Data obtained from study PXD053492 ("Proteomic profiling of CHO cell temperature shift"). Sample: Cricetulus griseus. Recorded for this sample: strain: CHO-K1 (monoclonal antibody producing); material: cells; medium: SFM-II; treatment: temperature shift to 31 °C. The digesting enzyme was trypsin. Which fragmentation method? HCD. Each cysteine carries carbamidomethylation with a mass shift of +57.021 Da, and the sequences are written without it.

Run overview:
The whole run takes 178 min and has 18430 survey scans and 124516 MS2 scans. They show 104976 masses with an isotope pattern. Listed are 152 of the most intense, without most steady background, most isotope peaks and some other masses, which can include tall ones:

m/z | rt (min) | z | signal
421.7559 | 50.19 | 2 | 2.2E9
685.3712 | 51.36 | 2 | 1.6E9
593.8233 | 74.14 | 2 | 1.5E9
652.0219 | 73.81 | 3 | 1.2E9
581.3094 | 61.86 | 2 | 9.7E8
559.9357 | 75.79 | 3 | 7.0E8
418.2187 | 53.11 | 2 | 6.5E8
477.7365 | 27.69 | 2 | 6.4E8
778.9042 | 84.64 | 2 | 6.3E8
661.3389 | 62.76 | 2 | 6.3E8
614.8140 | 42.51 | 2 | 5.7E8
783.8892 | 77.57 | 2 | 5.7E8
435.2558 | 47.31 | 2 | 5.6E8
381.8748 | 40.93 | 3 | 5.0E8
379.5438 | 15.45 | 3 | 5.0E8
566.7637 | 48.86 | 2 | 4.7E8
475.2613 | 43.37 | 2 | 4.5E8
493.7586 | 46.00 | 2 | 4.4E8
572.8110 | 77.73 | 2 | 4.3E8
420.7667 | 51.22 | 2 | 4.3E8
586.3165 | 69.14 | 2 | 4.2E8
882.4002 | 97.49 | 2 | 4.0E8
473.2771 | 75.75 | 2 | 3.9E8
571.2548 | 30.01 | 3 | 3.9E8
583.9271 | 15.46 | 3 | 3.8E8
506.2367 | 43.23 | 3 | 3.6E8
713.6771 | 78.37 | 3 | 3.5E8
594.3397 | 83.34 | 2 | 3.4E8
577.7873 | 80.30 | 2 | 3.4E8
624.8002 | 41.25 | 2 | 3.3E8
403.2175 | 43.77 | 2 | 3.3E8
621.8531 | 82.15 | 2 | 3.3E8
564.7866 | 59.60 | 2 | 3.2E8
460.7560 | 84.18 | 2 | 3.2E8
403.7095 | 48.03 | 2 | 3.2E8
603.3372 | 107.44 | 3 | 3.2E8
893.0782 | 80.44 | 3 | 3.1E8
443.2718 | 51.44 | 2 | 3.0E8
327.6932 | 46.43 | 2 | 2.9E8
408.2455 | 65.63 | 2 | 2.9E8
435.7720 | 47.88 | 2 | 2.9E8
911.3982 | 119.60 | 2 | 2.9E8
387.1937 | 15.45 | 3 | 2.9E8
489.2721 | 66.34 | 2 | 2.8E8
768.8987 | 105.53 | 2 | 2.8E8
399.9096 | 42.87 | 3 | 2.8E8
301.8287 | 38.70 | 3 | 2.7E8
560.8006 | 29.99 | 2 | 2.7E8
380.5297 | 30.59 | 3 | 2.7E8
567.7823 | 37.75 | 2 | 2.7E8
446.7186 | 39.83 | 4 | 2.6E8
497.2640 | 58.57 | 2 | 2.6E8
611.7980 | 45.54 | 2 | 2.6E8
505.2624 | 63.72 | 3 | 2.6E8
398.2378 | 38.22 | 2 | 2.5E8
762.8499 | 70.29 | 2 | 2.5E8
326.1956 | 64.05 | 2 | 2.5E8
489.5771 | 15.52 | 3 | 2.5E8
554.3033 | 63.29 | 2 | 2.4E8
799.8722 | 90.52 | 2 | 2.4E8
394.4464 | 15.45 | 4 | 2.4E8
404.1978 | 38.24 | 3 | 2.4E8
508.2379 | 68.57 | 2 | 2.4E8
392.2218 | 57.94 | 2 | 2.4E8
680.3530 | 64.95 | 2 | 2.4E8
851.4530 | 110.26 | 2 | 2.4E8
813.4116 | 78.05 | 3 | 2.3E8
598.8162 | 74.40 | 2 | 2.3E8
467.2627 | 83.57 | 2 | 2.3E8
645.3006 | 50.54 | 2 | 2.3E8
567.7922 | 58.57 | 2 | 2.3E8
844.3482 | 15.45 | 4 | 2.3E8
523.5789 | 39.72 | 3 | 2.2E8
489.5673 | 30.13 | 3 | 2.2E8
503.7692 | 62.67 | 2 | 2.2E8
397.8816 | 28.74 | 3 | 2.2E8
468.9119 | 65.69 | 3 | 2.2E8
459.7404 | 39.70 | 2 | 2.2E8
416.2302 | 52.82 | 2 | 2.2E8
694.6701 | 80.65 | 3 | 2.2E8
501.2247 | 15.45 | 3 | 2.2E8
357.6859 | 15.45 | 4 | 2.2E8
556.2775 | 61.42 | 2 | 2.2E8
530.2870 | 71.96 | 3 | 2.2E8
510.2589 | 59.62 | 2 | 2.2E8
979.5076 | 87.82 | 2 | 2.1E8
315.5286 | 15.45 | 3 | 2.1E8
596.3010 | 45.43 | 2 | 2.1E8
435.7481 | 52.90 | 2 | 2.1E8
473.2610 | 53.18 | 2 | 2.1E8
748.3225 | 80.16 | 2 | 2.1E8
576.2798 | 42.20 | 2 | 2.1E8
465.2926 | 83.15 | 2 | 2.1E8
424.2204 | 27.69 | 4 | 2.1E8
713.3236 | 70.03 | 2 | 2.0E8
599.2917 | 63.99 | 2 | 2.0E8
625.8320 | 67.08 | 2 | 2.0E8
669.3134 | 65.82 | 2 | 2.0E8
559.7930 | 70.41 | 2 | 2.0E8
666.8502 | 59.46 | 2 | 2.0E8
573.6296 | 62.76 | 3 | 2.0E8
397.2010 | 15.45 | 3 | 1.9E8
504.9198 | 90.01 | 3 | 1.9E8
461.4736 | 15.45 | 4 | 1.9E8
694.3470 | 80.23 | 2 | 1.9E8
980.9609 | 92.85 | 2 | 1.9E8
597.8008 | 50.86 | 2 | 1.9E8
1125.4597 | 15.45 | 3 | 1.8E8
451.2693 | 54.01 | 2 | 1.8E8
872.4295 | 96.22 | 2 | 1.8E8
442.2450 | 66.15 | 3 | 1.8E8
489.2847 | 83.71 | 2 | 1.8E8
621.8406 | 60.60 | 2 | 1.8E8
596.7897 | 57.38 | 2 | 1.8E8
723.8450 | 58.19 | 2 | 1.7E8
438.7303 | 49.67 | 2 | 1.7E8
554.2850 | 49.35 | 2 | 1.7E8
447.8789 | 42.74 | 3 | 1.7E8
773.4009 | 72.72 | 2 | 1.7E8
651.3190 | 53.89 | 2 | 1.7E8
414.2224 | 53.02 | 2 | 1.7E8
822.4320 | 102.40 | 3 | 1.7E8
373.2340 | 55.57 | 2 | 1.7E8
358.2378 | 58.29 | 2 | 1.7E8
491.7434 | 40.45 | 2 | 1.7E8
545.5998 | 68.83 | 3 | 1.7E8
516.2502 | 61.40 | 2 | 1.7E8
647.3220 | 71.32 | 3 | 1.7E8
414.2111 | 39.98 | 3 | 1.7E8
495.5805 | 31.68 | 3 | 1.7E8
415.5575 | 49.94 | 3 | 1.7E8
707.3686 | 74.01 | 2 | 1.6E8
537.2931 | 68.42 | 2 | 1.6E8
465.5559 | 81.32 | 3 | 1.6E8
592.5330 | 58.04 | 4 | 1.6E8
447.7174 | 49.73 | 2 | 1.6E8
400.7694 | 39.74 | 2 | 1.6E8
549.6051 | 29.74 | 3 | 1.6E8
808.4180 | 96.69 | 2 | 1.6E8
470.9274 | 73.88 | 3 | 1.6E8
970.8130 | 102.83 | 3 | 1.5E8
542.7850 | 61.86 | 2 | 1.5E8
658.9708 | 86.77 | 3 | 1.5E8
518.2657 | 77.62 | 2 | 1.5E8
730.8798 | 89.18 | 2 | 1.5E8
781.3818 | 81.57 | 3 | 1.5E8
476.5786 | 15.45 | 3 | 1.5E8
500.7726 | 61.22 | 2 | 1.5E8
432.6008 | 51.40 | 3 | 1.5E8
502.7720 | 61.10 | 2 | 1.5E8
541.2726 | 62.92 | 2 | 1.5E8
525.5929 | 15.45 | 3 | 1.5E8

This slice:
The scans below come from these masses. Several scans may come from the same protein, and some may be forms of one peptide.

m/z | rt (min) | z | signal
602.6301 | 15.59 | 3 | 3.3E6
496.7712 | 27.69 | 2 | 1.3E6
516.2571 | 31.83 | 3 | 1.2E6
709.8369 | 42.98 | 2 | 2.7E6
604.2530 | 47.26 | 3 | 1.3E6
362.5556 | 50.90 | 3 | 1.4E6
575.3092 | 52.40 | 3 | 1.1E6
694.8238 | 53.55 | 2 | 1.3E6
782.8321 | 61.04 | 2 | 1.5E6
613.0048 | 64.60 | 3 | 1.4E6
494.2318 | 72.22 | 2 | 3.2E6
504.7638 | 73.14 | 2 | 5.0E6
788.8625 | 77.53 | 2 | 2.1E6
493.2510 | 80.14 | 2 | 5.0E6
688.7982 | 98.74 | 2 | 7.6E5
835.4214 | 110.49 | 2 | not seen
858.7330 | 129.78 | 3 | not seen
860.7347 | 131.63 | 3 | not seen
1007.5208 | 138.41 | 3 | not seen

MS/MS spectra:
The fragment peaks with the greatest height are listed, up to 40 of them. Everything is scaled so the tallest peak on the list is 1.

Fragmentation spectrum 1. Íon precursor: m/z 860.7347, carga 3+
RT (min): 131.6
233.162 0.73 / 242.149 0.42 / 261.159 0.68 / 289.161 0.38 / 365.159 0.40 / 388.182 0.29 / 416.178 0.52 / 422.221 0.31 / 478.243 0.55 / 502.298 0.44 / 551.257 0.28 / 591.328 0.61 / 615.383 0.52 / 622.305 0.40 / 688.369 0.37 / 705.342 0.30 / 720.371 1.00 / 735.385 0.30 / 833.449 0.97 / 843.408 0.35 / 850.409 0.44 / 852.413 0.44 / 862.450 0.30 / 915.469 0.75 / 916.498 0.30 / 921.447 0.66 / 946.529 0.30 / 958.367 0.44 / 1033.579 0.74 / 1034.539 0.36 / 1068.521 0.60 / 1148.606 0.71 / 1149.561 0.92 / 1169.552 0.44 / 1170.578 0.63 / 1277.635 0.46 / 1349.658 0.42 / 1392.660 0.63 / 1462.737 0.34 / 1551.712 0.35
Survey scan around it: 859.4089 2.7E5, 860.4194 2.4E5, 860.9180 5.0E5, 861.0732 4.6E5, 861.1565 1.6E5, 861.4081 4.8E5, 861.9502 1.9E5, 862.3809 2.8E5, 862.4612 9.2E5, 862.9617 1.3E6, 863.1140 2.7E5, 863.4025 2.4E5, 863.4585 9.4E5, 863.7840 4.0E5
Assigned peaks: 422.221: y4, 551.257: y5, 622.305: y6, 735.385: y7, 850.409: y8, 921.447: y9, 1068.521: y10, 1169.552: y11, 416.178: b5, 843.408: b9-H2O, 388.182: a5
Likeliest peptide: N[Deamidated]GSGVIFGQTSNTFTFADLAESTSK
Confidence: leaning, 80%
Protein: E3 SUMO-protein ligase RanBP2 (Ranbp2, A0A8C2QC64), if the peptide is right

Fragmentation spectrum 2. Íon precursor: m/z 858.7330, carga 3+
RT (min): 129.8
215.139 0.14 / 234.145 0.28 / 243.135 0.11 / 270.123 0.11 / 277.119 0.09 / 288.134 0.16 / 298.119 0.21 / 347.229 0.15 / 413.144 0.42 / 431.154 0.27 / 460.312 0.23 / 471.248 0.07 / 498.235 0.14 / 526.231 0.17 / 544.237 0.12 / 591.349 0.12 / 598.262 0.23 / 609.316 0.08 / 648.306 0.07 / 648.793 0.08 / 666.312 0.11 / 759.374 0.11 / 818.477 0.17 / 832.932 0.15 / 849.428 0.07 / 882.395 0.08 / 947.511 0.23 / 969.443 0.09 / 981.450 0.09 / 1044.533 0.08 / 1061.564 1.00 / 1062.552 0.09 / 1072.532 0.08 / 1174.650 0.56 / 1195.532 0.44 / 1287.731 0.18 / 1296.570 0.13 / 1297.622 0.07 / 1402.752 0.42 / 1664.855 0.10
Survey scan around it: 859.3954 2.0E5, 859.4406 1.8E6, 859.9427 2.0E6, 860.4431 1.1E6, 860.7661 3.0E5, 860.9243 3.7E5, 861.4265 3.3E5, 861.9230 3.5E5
Assigned peaks: 609.316: y5, 969.443: y8, 1195.532: y10, 598.262: y10^2, 1296.570: y11, 648.793: y11^2, 243.135: b2, 666.312: b5, 981.450: b8, 648.306: b5-H2O, 215.139: a2
Likeliest peptide: ELFEFVTDPSITPENMDGYLEK
Confidence: fairly confident, 90%
Protein: Serine/threonine-protein kinase RIO1 (I79_008473, G3HD94)
Probably mixed in: EWDLLNENIMLLSK, 2+, precursor 859.44. Ions: 234.145: y2, 347.229: y3, 431.154: b3, 460.312: y4, 544.237: b4, 591.349: y5, 818.477: y7, 1061.564: y9, 1174.650: y10, 1287.731: y11, 1402.752: y12

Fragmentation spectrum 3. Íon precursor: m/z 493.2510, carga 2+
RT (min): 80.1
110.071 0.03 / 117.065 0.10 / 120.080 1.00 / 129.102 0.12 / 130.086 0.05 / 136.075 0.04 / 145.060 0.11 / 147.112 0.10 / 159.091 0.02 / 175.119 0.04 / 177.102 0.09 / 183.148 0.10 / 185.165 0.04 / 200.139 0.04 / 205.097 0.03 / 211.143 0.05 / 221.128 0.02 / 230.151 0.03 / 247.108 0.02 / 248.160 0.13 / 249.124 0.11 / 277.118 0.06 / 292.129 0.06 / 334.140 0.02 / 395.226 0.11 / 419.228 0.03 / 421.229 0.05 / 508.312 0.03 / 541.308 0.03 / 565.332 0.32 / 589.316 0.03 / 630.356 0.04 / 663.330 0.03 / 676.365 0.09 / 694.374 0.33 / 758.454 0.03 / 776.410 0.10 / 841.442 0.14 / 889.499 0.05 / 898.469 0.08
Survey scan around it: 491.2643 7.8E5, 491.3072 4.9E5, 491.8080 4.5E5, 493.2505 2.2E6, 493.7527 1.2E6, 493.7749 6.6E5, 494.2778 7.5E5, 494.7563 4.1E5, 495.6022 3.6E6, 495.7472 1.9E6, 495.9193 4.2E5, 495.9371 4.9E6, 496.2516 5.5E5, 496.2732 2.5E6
Assigned peaks: 147.112: y1, 248.160: y2, 395.226: y3, 508.312: y4, 565.332: y5, 694.374: y6, 841.442: y7, 421.229: y7^2, 898.469: y8, 145.060: b2, 292.129: b3, 129.102: y1-H2O, 130.086: y1-NH3, 230.151: y2-H2O, 676.365: y6-H2O, 117.065: a2, 177.102: internal GF-CO, 205.097: internal GF, 221.128: internal FT-CO, 249.124: internal FT, 277.118: internal FE, 334.140: internal GFE, 419.228: internal GLFT, 120.080: Imm-F
Likeliest peptide: SGFEGLFTK
Confidence: confident, 99%
Protein: E3 SUMO-protein ligase RanBP2 (Ranbp2, A0A8C2QC64)

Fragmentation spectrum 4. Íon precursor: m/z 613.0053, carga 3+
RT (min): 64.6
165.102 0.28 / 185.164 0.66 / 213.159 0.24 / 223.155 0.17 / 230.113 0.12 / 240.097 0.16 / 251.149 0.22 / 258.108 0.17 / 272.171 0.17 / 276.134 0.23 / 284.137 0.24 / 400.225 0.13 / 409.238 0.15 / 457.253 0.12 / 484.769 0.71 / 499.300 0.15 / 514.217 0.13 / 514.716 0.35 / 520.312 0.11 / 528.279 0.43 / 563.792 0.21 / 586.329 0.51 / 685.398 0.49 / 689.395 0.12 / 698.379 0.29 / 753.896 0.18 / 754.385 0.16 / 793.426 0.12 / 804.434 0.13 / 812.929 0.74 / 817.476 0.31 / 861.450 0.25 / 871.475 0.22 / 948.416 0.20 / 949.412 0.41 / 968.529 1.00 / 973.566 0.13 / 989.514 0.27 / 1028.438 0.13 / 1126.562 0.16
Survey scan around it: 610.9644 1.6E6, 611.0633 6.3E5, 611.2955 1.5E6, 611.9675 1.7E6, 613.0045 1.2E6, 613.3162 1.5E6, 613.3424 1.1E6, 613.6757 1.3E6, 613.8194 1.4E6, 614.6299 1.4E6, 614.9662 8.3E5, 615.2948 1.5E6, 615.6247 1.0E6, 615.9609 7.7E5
Assigned peaks: 272.171: y2, 457.253: y4, 528.279: y5, 804.434: y7, 861.450: y8, 989.514: y9, 1126.562: y10, 563.792: y10^2, 698.379: y13^2, 812.929: y15^2, 213.159: b2, 753.896: y14-NH3^2, 185.164: a2
Likeliest peptide: LVTQGLVHQGYLAANPR
Confidence: confident, 99%
Protein: OCIA domain containing 2 (Ociad2, G3IEB3)

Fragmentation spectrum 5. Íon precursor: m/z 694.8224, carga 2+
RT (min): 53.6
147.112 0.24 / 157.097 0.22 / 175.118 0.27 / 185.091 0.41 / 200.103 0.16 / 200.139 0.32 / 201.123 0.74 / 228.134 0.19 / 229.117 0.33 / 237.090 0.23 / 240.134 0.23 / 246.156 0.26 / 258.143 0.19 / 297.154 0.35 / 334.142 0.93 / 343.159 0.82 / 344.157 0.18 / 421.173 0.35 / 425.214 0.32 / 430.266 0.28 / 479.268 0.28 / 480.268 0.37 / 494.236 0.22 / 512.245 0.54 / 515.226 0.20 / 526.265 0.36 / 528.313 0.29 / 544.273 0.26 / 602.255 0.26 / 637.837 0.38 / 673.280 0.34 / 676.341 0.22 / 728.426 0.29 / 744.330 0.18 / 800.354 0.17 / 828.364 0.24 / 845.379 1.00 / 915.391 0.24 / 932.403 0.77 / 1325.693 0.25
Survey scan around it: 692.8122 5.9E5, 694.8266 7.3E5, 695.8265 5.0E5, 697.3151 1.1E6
Assigned peaks: 237.090: y2, 334.142: y3, 421.173: y4, 845.379: y8, 200.103: b2, 544.273: b6, 828.364: y8-NH3, 526.265: b6-H2O, 297.154: internal PAQ, 344.157: internal QQS, 425.214: internal PAQQ, 512.245: internal PAQQS
Likeliest peptide: QATSGVPAQQSPSM
Confidence: fairly confident, 90%
Protein: Lysine-specific histone demethylase 1A (Kdm1a, A0A9J7FBJ8)

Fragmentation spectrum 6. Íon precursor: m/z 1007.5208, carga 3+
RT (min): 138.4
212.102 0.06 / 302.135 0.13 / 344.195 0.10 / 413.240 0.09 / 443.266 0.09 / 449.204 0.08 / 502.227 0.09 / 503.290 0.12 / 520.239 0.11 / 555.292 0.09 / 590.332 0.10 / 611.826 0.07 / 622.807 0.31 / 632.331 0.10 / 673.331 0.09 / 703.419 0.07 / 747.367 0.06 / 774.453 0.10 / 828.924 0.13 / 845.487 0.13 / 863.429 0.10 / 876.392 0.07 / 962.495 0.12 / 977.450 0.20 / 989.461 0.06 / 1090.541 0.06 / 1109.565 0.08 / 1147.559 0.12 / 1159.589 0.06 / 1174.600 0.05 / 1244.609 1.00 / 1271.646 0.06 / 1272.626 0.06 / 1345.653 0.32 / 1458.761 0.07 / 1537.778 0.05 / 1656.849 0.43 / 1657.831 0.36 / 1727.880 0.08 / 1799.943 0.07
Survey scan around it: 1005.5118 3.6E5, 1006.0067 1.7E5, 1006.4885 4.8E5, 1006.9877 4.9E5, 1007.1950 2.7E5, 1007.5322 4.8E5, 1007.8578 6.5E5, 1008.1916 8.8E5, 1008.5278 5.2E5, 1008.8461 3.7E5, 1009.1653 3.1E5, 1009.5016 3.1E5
Assigned peaks: 503.290: y4, 632.331: y5, 747.367: y6, 876.392: y7, 977.450: y8, 1090.541: y9, 1147.559: y10, 1244.609: y11, 622.807: y11^2, 1345.653: y12, 673.331: y12^2, 1458.761: y13, 1656.849: y15, 828.924: y15^2, 1727.880: y16, 302.135: b3, 449.204: b4, 520.239: b5, 863.429: b8, 962.495: b9, 1109.565: b10, 502.227: b5-H2O, 344.195: internal PFV, 413.240: internal PTIT, 443.266: internal PFVV, 590.332: internal PFVVF, 703.419: internal PFVVFI
Likeliest peptide: TAEFAPFVVFIAAPTITPGLTEDESLQR
Confidence: confident, 99%
Protein: Peripheral plasma membrane protein CASK (Cask, A0A8C2MG60)

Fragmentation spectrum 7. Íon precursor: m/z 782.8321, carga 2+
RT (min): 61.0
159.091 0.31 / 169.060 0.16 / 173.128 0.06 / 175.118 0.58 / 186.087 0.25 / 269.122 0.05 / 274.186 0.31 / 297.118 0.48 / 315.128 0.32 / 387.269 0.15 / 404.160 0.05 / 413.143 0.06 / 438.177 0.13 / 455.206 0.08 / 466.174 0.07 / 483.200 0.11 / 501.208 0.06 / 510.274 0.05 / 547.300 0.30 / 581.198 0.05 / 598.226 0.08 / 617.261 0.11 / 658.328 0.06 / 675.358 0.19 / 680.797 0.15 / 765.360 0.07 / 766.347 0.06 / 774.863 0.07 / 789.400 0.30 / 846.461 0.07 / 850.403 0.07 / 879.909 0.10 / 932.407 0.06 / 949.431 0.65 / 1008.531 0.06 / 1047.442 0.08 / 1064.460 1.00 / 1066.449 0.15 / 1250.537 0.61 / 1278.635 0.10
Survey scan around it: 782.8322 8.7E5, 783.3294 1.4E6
Assigned peaks: 175.118: y1, 274.186: y2, 387.269: y3, 547.300: y4, 675.358: y5, 789.400: y6, 949.431: y7, 1064.460: y8, 1250.537: y9, 315.128: b3, 501.208: b4, 658.328: y5-NH3, 932.407: y7-NH3, 617.261: y9-NH3^2, 680.797: y10-H2O^2, 169.060: b2-H2O, 297.118: b3-H2O, 483.200: b4-H2O, 598.226: b5-H2O, 186.087: internal GQ, 159.091: Imm-W
Likeliest peptide: EGQWDCNQCLVR
Confidence: confident, 99%
Protein: E3 SUMO-protein ligase RanBP2 (Ranbp2, A0A8C2QC64)

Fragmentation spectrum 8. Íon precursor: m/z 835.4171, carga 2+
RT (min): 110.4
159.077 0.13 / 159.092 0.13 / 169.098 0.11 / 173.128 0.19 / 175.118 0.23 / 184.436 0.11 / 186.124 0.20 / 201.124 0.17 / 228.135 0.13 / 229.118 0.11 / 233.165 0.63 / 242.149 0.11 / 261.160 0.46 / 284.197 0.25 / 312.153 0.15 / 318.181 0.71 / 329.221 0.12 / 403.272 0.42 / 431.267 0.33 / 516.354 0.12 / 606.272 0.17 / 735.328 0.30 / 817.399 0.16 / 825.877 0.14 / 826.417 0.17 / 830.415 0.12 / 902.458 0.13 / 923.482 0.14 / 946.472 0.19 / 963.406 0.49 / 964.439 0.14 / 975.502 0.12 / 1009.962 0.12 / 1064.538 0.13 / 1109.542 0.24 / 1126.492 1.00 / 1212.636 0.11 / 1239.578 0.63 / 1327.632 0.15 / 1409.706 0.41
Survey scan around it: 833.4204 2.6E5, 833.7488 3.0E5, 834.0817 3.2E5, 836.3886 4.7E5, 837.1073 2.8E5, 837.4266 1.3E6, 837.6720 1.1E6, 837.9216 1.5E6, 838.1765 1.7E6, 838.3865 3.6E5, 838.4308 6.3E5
Assigned peaks: 606.272: y5, 735.328: y6, 1126.492: y9, 1239.578: y10, 261.160: b2, 318.181: b3, 431.267: b4, 233.165: a2, 403.272: a4, 826.417: prec-H2O^2, 201.124: internal EV-CO, 229.118: internal EV, 284.197: internal LGL
Likeliest peptide: FLGLLYEVEENTDK
Confidence: fairly confident, 90%
Protein: E3 SUMO-protein ligase RanBP2 (Ranbp2, A0A8C2QC64)

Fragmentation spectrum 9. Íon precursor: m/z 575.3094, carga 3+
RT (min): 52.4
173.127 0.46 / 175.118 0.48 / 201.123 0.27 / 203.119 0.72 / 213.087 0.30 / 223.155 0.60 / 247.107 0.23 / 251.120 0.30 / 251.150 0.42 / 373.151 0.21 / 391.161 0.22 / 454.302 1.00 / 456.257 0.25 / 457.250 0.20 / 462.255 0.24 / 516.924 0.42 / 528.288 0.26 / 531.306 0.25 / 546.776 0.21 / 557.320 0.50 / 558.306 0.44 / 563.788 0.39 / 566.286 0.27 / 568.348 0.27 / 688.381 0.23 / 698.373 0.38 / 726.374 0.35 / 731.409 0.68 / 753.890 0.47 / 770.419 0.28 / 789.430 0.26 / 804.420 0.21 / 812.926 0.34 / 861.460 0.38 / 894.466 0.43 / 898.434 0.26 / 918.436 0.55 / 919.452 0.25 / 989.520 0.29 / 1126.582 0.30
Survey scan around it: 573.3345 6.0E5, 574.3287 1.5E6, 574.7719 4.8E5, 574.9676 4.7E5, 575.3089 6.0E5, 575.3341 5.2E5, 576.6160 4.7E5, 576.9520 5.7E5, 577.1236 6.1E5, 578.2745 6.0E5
Relative to scan 4, the neutral mass is about 113.09 Da lighter. Shared peaks include that scan's y5, y7, y8, y9, y10, y10^2, y13^2 and y15^2.
Assigned peaks: 175.118: y1, 457.250: y4, 528.288: y5, 804.420: y7, 861.460: y8, 989.520: y9, 1126.582: y10, 563.788: y10^2, 698.373: y13^2, 812.926: y15^2, 201.123: b2, 753.890: y14-NH3^2, 173.127: a2
Likeliest peptide: VTQGLVHQGYLAANPR
Confidence: confident, 99%
Protein: OCIA domain containing 2 (Ociad2, G3IEB3)

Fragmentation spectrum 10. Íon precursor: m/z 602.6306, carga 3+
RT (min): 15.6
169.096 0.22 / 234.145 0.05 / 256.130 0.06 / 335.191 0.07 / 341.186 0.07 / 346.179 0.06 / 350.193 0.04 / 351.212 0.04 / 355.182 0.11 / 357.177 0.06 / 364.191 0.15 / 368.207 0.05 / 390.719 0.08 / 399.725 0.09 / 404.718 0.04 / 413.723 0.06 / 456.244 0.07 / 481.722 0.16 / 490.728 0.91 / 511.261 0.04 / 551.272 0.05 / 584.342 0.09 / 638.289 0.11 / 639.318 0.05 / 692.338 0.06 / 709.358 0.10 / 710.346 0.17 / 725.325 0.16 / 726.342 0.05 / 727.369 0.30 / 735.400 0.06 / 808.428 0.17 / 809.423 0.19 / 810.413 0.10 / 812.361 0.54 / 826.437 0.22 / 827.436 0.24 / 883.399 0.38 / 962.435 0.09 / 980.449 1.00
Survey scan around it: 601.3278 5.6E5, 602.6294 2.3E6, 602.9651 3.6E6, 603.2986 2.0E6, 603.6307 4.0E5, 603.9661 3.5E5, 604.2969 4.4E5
Assigned peaks: 234.145: y2, 335.191: y3, 551.272: y5, 638.289: y6, 725.325: y7, 812.361: y8, 883.399: y9, 980.449: y10, 490.728: y10^2, 727.369: b7, 364.191: b7^2, 826.437: b8, 413.723: b8^2, 962.435: y10-H2O, 481.722: y10-H2O^2, 709.358: b7-H2O, 710.346: b7-NH3, 355.182: b7-H2O^2, 808.428: b8-H2O, 809.423: b8-NH3, 404.718: b8-H2O^2, 169.096: internal PA, 256.130: internal PAS, 357.177: internal PTSA, 456.244: internal PTSAV, 827.436: b8 isotope
Likeliest peptide: QNKPTSAVPASSSSETSK
Confidence: confident, 99%
Protein: E3 SUMO-protein ligase RanBP2 (Ranbp2, A0A8C2QC64)

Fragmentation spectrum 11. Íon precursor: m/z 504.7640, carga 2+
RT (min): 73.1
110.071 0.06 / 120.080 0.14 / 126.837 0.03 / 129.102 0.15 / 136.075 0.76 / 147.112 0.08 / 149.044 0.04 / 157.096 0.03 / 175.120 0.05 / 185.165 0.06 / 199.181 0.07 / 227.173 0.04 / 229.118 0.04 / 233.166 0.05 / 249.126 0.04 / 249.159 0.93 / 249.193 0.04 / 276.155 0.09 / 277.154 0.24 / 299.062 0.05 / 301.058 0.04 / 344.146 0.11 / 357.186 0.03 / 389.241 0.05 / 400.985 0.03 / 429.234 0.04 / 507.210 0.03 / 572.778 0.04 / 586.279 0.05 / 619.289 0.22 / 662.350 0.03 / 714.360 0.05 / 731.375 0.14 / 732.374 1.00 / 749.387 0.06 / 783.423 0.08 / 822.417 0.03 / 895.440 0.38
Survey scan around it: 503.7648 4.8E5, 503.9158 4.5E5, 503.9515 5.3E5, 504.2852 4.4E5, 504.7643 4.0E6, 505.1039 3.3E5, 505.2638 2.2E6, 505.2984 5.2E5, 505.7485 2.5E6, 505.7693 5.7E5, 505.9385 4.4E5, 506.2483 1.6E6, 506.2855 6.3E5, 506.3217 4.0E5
Assigned peaks: 147.112: y1, 276.155: y2, 389.241: y3, 619.289: y5, 732.374: y6, 895.440: y7, 277.154: b2, 129.102: y1-H2O, 714.360: y6-H2O, 249.159: a2, 229.118: internal LD, 344.146: internal LDD, 507.210: internal YLDD, 136.075: Imm-Y
Likeliest peptide: LYLDDLEK
Confidence: confident, 99%
Protein: E3 SUMO-protein ligase RanBP2 (Ranbp2, A0A8C2QC64)

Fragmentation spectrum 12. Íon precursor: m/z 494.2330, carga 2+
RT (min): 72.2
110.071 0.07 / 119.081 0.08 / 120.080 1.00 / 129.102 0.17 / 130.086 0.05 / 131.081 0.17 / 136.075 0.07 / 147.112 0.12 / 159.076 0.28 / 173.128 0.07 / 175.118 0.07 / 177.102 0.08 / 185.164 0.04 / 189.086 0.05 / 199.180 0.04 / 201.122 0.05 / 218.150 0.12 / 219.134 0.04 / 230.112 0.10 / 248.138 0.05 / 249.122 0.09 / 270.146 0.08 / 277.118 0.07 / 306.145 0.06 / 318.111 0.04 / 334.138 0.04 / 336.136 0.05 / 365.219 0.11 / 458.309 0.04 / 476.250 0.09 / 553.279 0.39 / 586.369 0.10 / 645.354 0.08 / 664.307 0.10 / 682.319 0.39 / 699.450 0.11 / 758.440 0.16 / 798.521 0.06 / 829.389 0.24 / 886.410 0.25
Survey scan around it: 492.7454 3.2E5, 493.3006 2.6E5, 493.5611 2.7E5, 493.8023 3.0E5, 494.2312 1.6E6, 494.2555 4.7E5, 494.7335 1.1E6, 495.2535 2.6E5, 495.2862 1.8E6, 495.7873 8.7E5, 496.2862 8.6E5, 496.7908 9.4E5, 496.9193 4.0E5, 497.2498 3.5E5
Assigned peaks: 147.112: y1, 218.150: y2, 365.219: y3, 553.279: y5, 682.319: y6, 829.389: y7, 886.410: y8, 159.076: b2, 306.145: b3, 129.102: y1-H2O, 130.086: y1-NH3, 201.122: y2-NH3, 664.307: y6-H2O, 131.081: a2, 249.122: internal FE-CO, 277.118: internal FE, 318.111: internal EGM, 334.138: internal GFE, 336.136: internal GMF, 120.080: Imm-F
Likeliest peptide: TGFEGMFAK
Confidence: confident, 99%
Protein: E3 SUMO-protein ligase RanBP2 (Ranbp2, A0A8C2QC64)

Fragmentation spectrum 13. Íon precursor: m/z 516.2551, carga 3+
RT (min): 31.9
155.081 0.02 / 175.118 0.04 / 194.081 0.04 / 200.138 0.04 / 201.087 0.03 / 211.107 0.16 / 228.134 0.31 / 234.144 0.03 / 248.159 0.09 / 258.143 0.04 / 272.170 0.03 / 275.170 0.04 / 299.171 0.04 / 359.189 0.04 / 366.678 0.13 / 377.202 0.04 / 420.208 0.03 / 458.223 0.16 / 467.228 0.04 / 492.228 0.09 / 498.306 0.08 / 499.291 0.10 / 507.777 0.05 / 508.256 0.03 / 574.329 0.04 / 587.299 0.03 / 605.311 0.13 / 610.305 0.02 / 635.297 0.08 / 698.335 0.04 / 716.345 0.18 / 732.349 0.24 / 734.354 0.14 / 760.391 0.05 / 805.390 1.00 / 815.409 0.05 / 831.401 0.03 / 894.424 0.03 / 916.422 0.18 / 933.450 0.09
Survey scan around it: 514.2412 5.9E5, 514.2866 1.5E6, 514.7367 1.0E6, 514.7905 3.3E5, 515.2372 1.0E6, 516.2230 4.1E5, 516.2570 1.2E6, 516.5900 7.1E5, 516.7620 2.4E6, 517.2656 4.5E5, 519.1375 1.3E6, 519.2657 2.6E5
Assigned peaks: 234.144: y2, 420.208: y4, 635.297: y6, 732.349: y7, 366.678: y7^2, 258.143: b2, 587.299: b5, 716.345: b6, 815.409: b7, 698.335: b6-H2O
Likeliest peptide: KEIDTEVPSQGESK
Confidence: confident, 99%
Protein: E3 SUMO-protein ligase RanBP2 (Ranbp2, A0A8C2QC64)
Probably mixed in: VQAELDETK, 2+, precursor 516.76. Ions: 228.134: b2, 248.159: y2, 299.171: b3, 377.202: y3, 492.228: y4, 605.311: y5, 734.354: y6, 805.390: y7, 933.450: y8

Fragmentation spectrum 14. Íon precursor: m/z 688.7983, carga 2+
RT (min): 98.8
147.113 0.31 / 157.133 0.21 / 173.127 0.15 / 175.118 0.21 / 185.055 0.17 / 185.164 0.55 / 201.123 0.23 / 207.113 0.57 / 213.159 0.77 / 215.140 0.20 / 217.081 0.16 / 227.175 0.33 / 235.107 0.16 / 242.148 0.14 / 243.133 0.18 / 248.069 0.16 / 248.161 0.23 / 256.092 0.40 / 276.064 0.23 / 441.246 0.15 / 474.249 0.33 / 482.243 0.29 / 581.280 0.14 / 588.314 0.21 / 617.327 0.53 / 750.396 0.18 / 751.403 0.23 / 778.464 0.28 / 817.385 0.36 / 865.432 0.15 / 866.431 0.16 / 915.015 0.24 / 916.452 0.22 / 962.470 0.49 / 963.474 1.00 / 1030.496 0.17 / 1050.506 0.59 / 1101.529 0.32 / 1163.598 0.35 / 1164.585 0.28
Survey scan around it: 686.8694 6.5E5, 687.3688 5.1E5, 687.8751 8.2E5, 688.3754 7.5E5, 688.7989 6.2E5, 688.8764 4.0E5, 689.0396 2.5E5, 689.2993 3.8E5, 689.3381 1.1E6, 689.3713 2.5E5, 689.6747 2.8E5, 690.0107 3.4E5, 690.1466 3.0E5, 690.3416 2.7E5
Assigned peaks: 147.113: y1, 441.246: y3, 588.314: y4, 817.385: y6, 916.452: y7, 1030.496: y8, 1101.529: y9, 276.064: b2, 248.069: a2
Likeliest peptide: DCANVNDFFFK
Confidence: confident, 99%
Protein: Serine/threonine-protein kinase RIO1 (I79_008473, G3HD94)

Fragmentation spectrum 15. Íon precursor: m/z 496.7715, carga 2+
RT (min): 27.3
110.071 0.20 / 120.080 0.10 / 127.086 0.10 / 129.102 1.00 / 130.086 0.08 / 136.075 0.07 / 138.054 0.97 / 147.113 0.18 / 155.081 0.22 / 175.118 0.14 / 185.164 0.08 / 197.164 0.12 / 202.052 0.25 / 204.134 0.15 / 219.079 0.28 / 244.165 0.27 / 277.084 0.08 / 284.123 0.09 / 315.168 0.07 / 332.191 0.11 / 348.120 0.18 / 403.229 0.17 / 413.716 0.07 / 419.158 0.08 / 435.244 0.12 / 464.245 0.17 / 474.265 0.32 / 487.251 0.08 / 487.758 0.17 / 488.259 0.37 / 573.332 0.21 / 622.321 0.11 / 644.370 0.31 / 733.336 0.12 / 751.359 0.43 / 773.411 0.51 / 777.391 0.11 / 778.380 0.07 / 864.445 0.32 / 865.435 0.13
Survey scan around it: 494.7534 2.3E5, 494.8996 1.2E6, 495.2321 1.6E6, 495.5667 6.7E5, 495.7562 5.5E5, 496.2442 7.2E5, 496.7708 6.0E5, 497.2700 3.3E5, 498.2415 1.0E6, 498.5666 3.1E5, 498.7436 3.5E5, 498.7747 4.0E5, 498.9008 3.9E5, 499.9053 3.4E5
Assigned peaks: 147.113: y1, 244.165: y2, 622.321: y6, 751.359: y7, 864.445: y8, 129.102: y1-H2O, 130.086: y1-NH3, 488.259: prec-NH3^2, 120.080: Imm-F
Likeliest peptide: KIESFGSPK
Confidence: confident, 99%
Protein: E3 SUMO-protein ligase RanBP2 (Ranbp2, A0A8C2QC64)

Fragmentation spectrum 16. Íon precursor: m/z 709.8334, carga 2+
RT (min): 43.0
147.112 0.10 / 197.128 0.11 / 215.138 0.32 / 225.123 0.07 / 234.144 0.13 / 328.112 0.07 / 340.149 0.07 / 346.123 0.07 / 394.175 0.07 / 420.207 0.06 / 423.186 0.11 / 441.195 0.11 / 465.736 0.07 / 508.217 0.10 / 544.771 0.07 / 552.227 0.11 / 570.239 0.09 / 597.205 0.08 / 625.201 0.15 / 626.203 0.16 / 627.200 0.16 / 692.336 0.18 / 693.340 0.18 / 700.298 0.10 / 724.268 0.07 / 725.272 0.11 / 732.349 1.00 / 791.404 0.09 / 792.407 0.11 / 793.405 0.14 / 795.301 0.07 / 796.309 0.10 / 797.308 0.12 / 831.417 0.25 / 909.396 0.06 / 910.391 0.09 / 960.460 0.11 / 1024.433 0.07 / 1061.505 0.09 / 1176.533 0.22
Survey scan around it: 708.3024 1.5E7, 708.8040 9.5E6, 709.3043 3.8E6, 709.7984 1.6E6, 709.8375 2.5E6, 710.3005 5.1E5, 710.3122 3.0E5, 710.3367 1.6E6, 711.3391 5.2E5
Against scan 13, this peptide measures about 128.09 Da lighter. Shared peaks include that scan's y2, y4 and y7.
Assigned peaks: 147.112: y1, 234.144: y2, 420.207: y4, 732.349: y7, 831.417: y8, 960.460: y9, 1061.505: y10, 1176.533: y11, 225.123: b2-H2O, 340.149: b3-H2O, 441.195: b4-H2O, 570.239: b5-H2O, 215.138: a2, 197.128: internal VP, 328.112: internal DTE-H2O, 346.123: internal DTE
Likeliest peptide: EIDTEVPSQGESK
Confidence: confident, 99%
Protein: E3 SUMO-protein ligase RanBP2 (Ranbp2, A0A8C2QC64)

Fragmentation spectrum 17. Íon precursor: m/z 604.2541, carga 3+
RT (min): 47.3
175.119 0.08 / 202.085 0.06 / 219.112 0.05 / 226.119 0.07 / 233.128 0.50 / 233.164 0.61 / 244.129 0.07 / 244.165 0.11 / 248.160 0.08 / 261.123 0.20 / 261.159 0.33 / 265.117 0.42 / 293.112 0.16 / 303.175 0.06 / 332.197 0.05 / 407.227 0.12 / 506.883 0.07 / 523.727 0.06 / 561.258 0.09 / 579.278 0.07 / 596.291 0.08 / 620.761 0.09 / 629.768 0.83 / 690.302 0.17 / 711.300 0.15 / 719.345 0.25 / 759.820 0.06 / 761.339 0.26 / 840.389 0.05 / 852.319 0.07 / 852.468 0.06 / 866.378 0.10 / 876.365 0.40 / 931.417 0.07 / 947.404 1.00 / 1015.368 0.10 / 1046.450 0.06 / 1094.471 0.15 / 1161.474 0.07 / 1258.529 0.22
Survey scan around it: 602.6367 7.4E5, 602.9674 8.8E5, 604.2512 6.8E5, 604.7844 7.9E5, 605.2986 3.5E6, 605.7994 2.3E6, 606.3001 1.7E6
Assigned peaks: 244.165: y2, 407.227: y3, 579.278: y5, 931.417: y9, 1046.450: y10, 523.727: y10^2, 1161.474: y11, 1258.529: y12, 629.768: y12^2, 711.300: y13^2, 759.820: y14^2, 506.883: y14^3, 293.112: b2, 620.761: y12-H2O^2, 265.117: a2
Likeliest peptide: YEPYPDDGTGHGDYPK
Confidence: confident, 99%
Protein: NADH dehydrogenase [ubiquinone] 1 beta subcomplex subunit 8, mitochondrial (Ndufb8, A0A8C2LC04)

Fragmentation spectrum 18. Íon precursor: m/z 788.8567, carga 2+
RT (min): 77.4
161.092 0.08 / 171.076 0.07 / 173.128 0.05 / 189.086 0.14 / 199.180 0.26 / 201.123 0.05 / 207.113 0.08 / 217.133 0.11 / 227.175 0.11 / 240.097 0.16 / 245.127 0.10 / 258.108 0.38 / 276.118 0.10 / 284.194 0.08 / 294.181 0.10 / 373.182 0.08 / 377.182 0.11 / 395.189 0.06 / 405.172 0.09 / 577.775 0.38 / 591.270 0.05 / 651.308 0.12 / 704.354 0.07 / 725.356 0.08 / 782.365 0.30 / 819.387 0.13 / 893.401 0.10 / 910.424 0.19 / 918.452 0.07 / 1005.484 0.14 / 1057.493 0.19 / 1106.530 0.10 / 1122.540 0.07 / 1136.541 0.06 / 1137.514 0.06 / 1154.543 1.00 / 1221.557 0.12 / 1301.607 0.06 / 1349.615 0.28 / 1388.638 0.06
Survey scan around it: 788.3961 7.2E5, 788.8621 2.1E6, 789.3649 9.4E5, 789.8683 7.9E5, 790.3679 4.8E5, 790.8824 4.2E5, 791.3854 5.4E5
Assigned peaks: 294.181: y2, 782.365: y7, 910.424: y8, 1057.493: y9, 1154.543: y10, 577.775: y10^2, 1301.607: y11, 651.308: y11^2, 1388.638: y12, 189.086: b2, 276.118: b3, 893.401: y8-NH3, 1136.541: y10-H2O, 1137.514: y10-NH3, 171.076: b2-H2O, 258.108: b3-H2O, 405.172: b4-H2O, 161.092: a2, 217.133: internal FP-CO, 245.127: internal FP
Likeliest peptide: TSSFPFQGSNTEFK
Confidence: fairly confident, 90%
Protein: E3 SUMO-protein ligase RanBP2 (Ranbp2, A0A8C2QC64)
Probably mixed in: ILGADTSVDLEETGR, 2+, precursor 788.39. Ions: 227.175: b2, 284.194: b3, 591.270: y5, 704.354: y6, 819.387: y7, 918.452: y8, 1005.484: y9, 1106.530: y10, 1221.557: y11, 1349.615: y13

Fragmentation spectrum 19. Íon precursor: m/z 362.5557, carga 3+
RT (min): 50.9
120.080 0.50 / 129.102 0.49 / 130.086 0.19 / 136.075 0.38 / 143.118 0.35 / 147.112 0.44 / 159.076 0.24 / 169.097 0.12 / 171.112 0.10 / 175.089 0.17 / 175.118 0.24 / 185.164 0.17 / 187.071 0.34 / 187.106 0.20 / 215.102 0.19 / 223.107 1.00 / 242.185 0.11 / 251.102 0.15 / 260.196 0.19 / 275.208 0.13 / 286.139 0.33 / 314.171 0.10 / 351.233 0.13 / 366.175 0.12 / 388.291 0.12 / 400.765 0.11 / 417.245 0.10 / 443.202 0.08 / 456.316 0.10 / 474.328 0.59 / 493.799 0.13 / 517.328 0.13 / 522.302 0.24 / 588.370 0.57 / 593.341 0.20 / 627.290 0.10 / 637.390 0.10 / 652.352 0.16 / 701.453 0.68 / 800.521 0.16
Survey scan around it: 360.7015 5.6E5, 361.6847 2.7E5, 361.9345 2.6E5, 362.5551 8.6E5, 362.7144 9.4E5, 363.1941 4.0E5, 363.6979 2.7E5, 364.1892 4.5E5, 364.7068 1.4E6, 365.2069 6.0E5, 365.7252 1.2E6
Assigned peaks: 147.112: y1, 588.370: y5, 701.453: y6, 351.233: y6^2, 493.799: y9^2, 130.086: y1-NH3, 129.102: a2, 286.139: internal GDI
Likeliest peptide: VGDIIQIISK
Confidence: leaning, 75%
Not ruled out: NGVVKAEKIK (doubtful, 5%); VGDIIQISIK (doubtful, 5%)
Protein: Peripheral plasma membrane protein CASK (Cask, A0A8C2MG60), if the peptide is right

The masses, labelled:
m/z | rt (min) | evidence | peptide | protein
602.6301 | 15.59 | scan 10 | QNKPTSAVPASSSSETSK | Ranbp2
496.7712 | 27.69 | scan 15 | KIESFGSPK | Ranbp2
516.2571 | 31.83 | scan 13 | KEIDTEVPSQGESK | Ranbp2
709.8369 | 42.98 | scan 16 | EIDTEVPSQGESK | Ranbp2
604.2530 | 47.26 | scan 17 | YEPYPDDGTGHGDYPK | Ndufb8
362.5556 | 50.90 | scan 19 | VGDIIQIISK (uncertain) | Cask, if the peptide is right
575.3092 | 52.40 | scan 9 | VTQGLVHQGYLAANPR | Ociad2
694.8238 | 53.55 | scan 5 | QATSGVPAQQSPSM | Kdm1a
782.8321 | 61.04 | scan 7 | EGQWDCNQCLVR | Ranbp2
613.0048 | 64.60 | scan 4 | LVTQGLVHQGYLAANPR | Ociad2
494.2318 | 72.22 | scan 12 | TGFEGMFAK | Ranbp2
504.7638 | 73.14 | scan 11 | LYLDDLEK | Ranbp2
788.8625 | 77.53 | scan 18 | TSSFPFQGSNTEFK | Ranbp2
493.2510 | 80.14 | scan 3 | SGFEGLFTK | Ranbp2
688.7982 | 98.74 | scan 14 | DCANVNDFFFK | Serine/threonine-protein kinase RIO1 (G3HD94)
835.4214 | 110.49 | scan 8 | FLGLLYEVEENTDK | Ranbp2
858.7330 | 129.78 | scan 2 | ELFEFVTDPSITPENMDGYLEK | Serine/threonine-protein kinase RIO1 (G3HD94)
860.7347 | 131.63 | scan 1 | N[Deamidated]GSGVIFGQTSNTFTFADLAESTSK (uncertain) | Ranbp2, if the peptide is right
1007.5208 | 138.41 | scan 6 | TAEFAPFVVFIAAPTITPGLTEDESLQR | Cask

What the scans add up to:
- Scans 2 and 14: 2 peptides of Serine/threonine-protein kinase RIO1 (I79_008473, G3HD94). These scans cover residues 154-164 and 174-195 of its 2836 residues.
- Scans 3, 7, 8, 10, 11, 12, 13, 15, 16 and 18: 10 peptides of E3 SUMO-protein ligase RanBP2 (Ranbp2, A0A8C2QC64). These scans cover residues 65-78, 1588-1596, 1598-1609, 1626-1643, 1647-1655, 1746-1759, 2564-2571, 2698-2711 and 3071-3079 of its 3094 residues. Scan 1 may belong here too.
- Scans 4 and 9: 2 peptides of OCIA domain containing 2 (Ociad2, G3IEB3). These scans cover residues 64-80 of its 154 residues.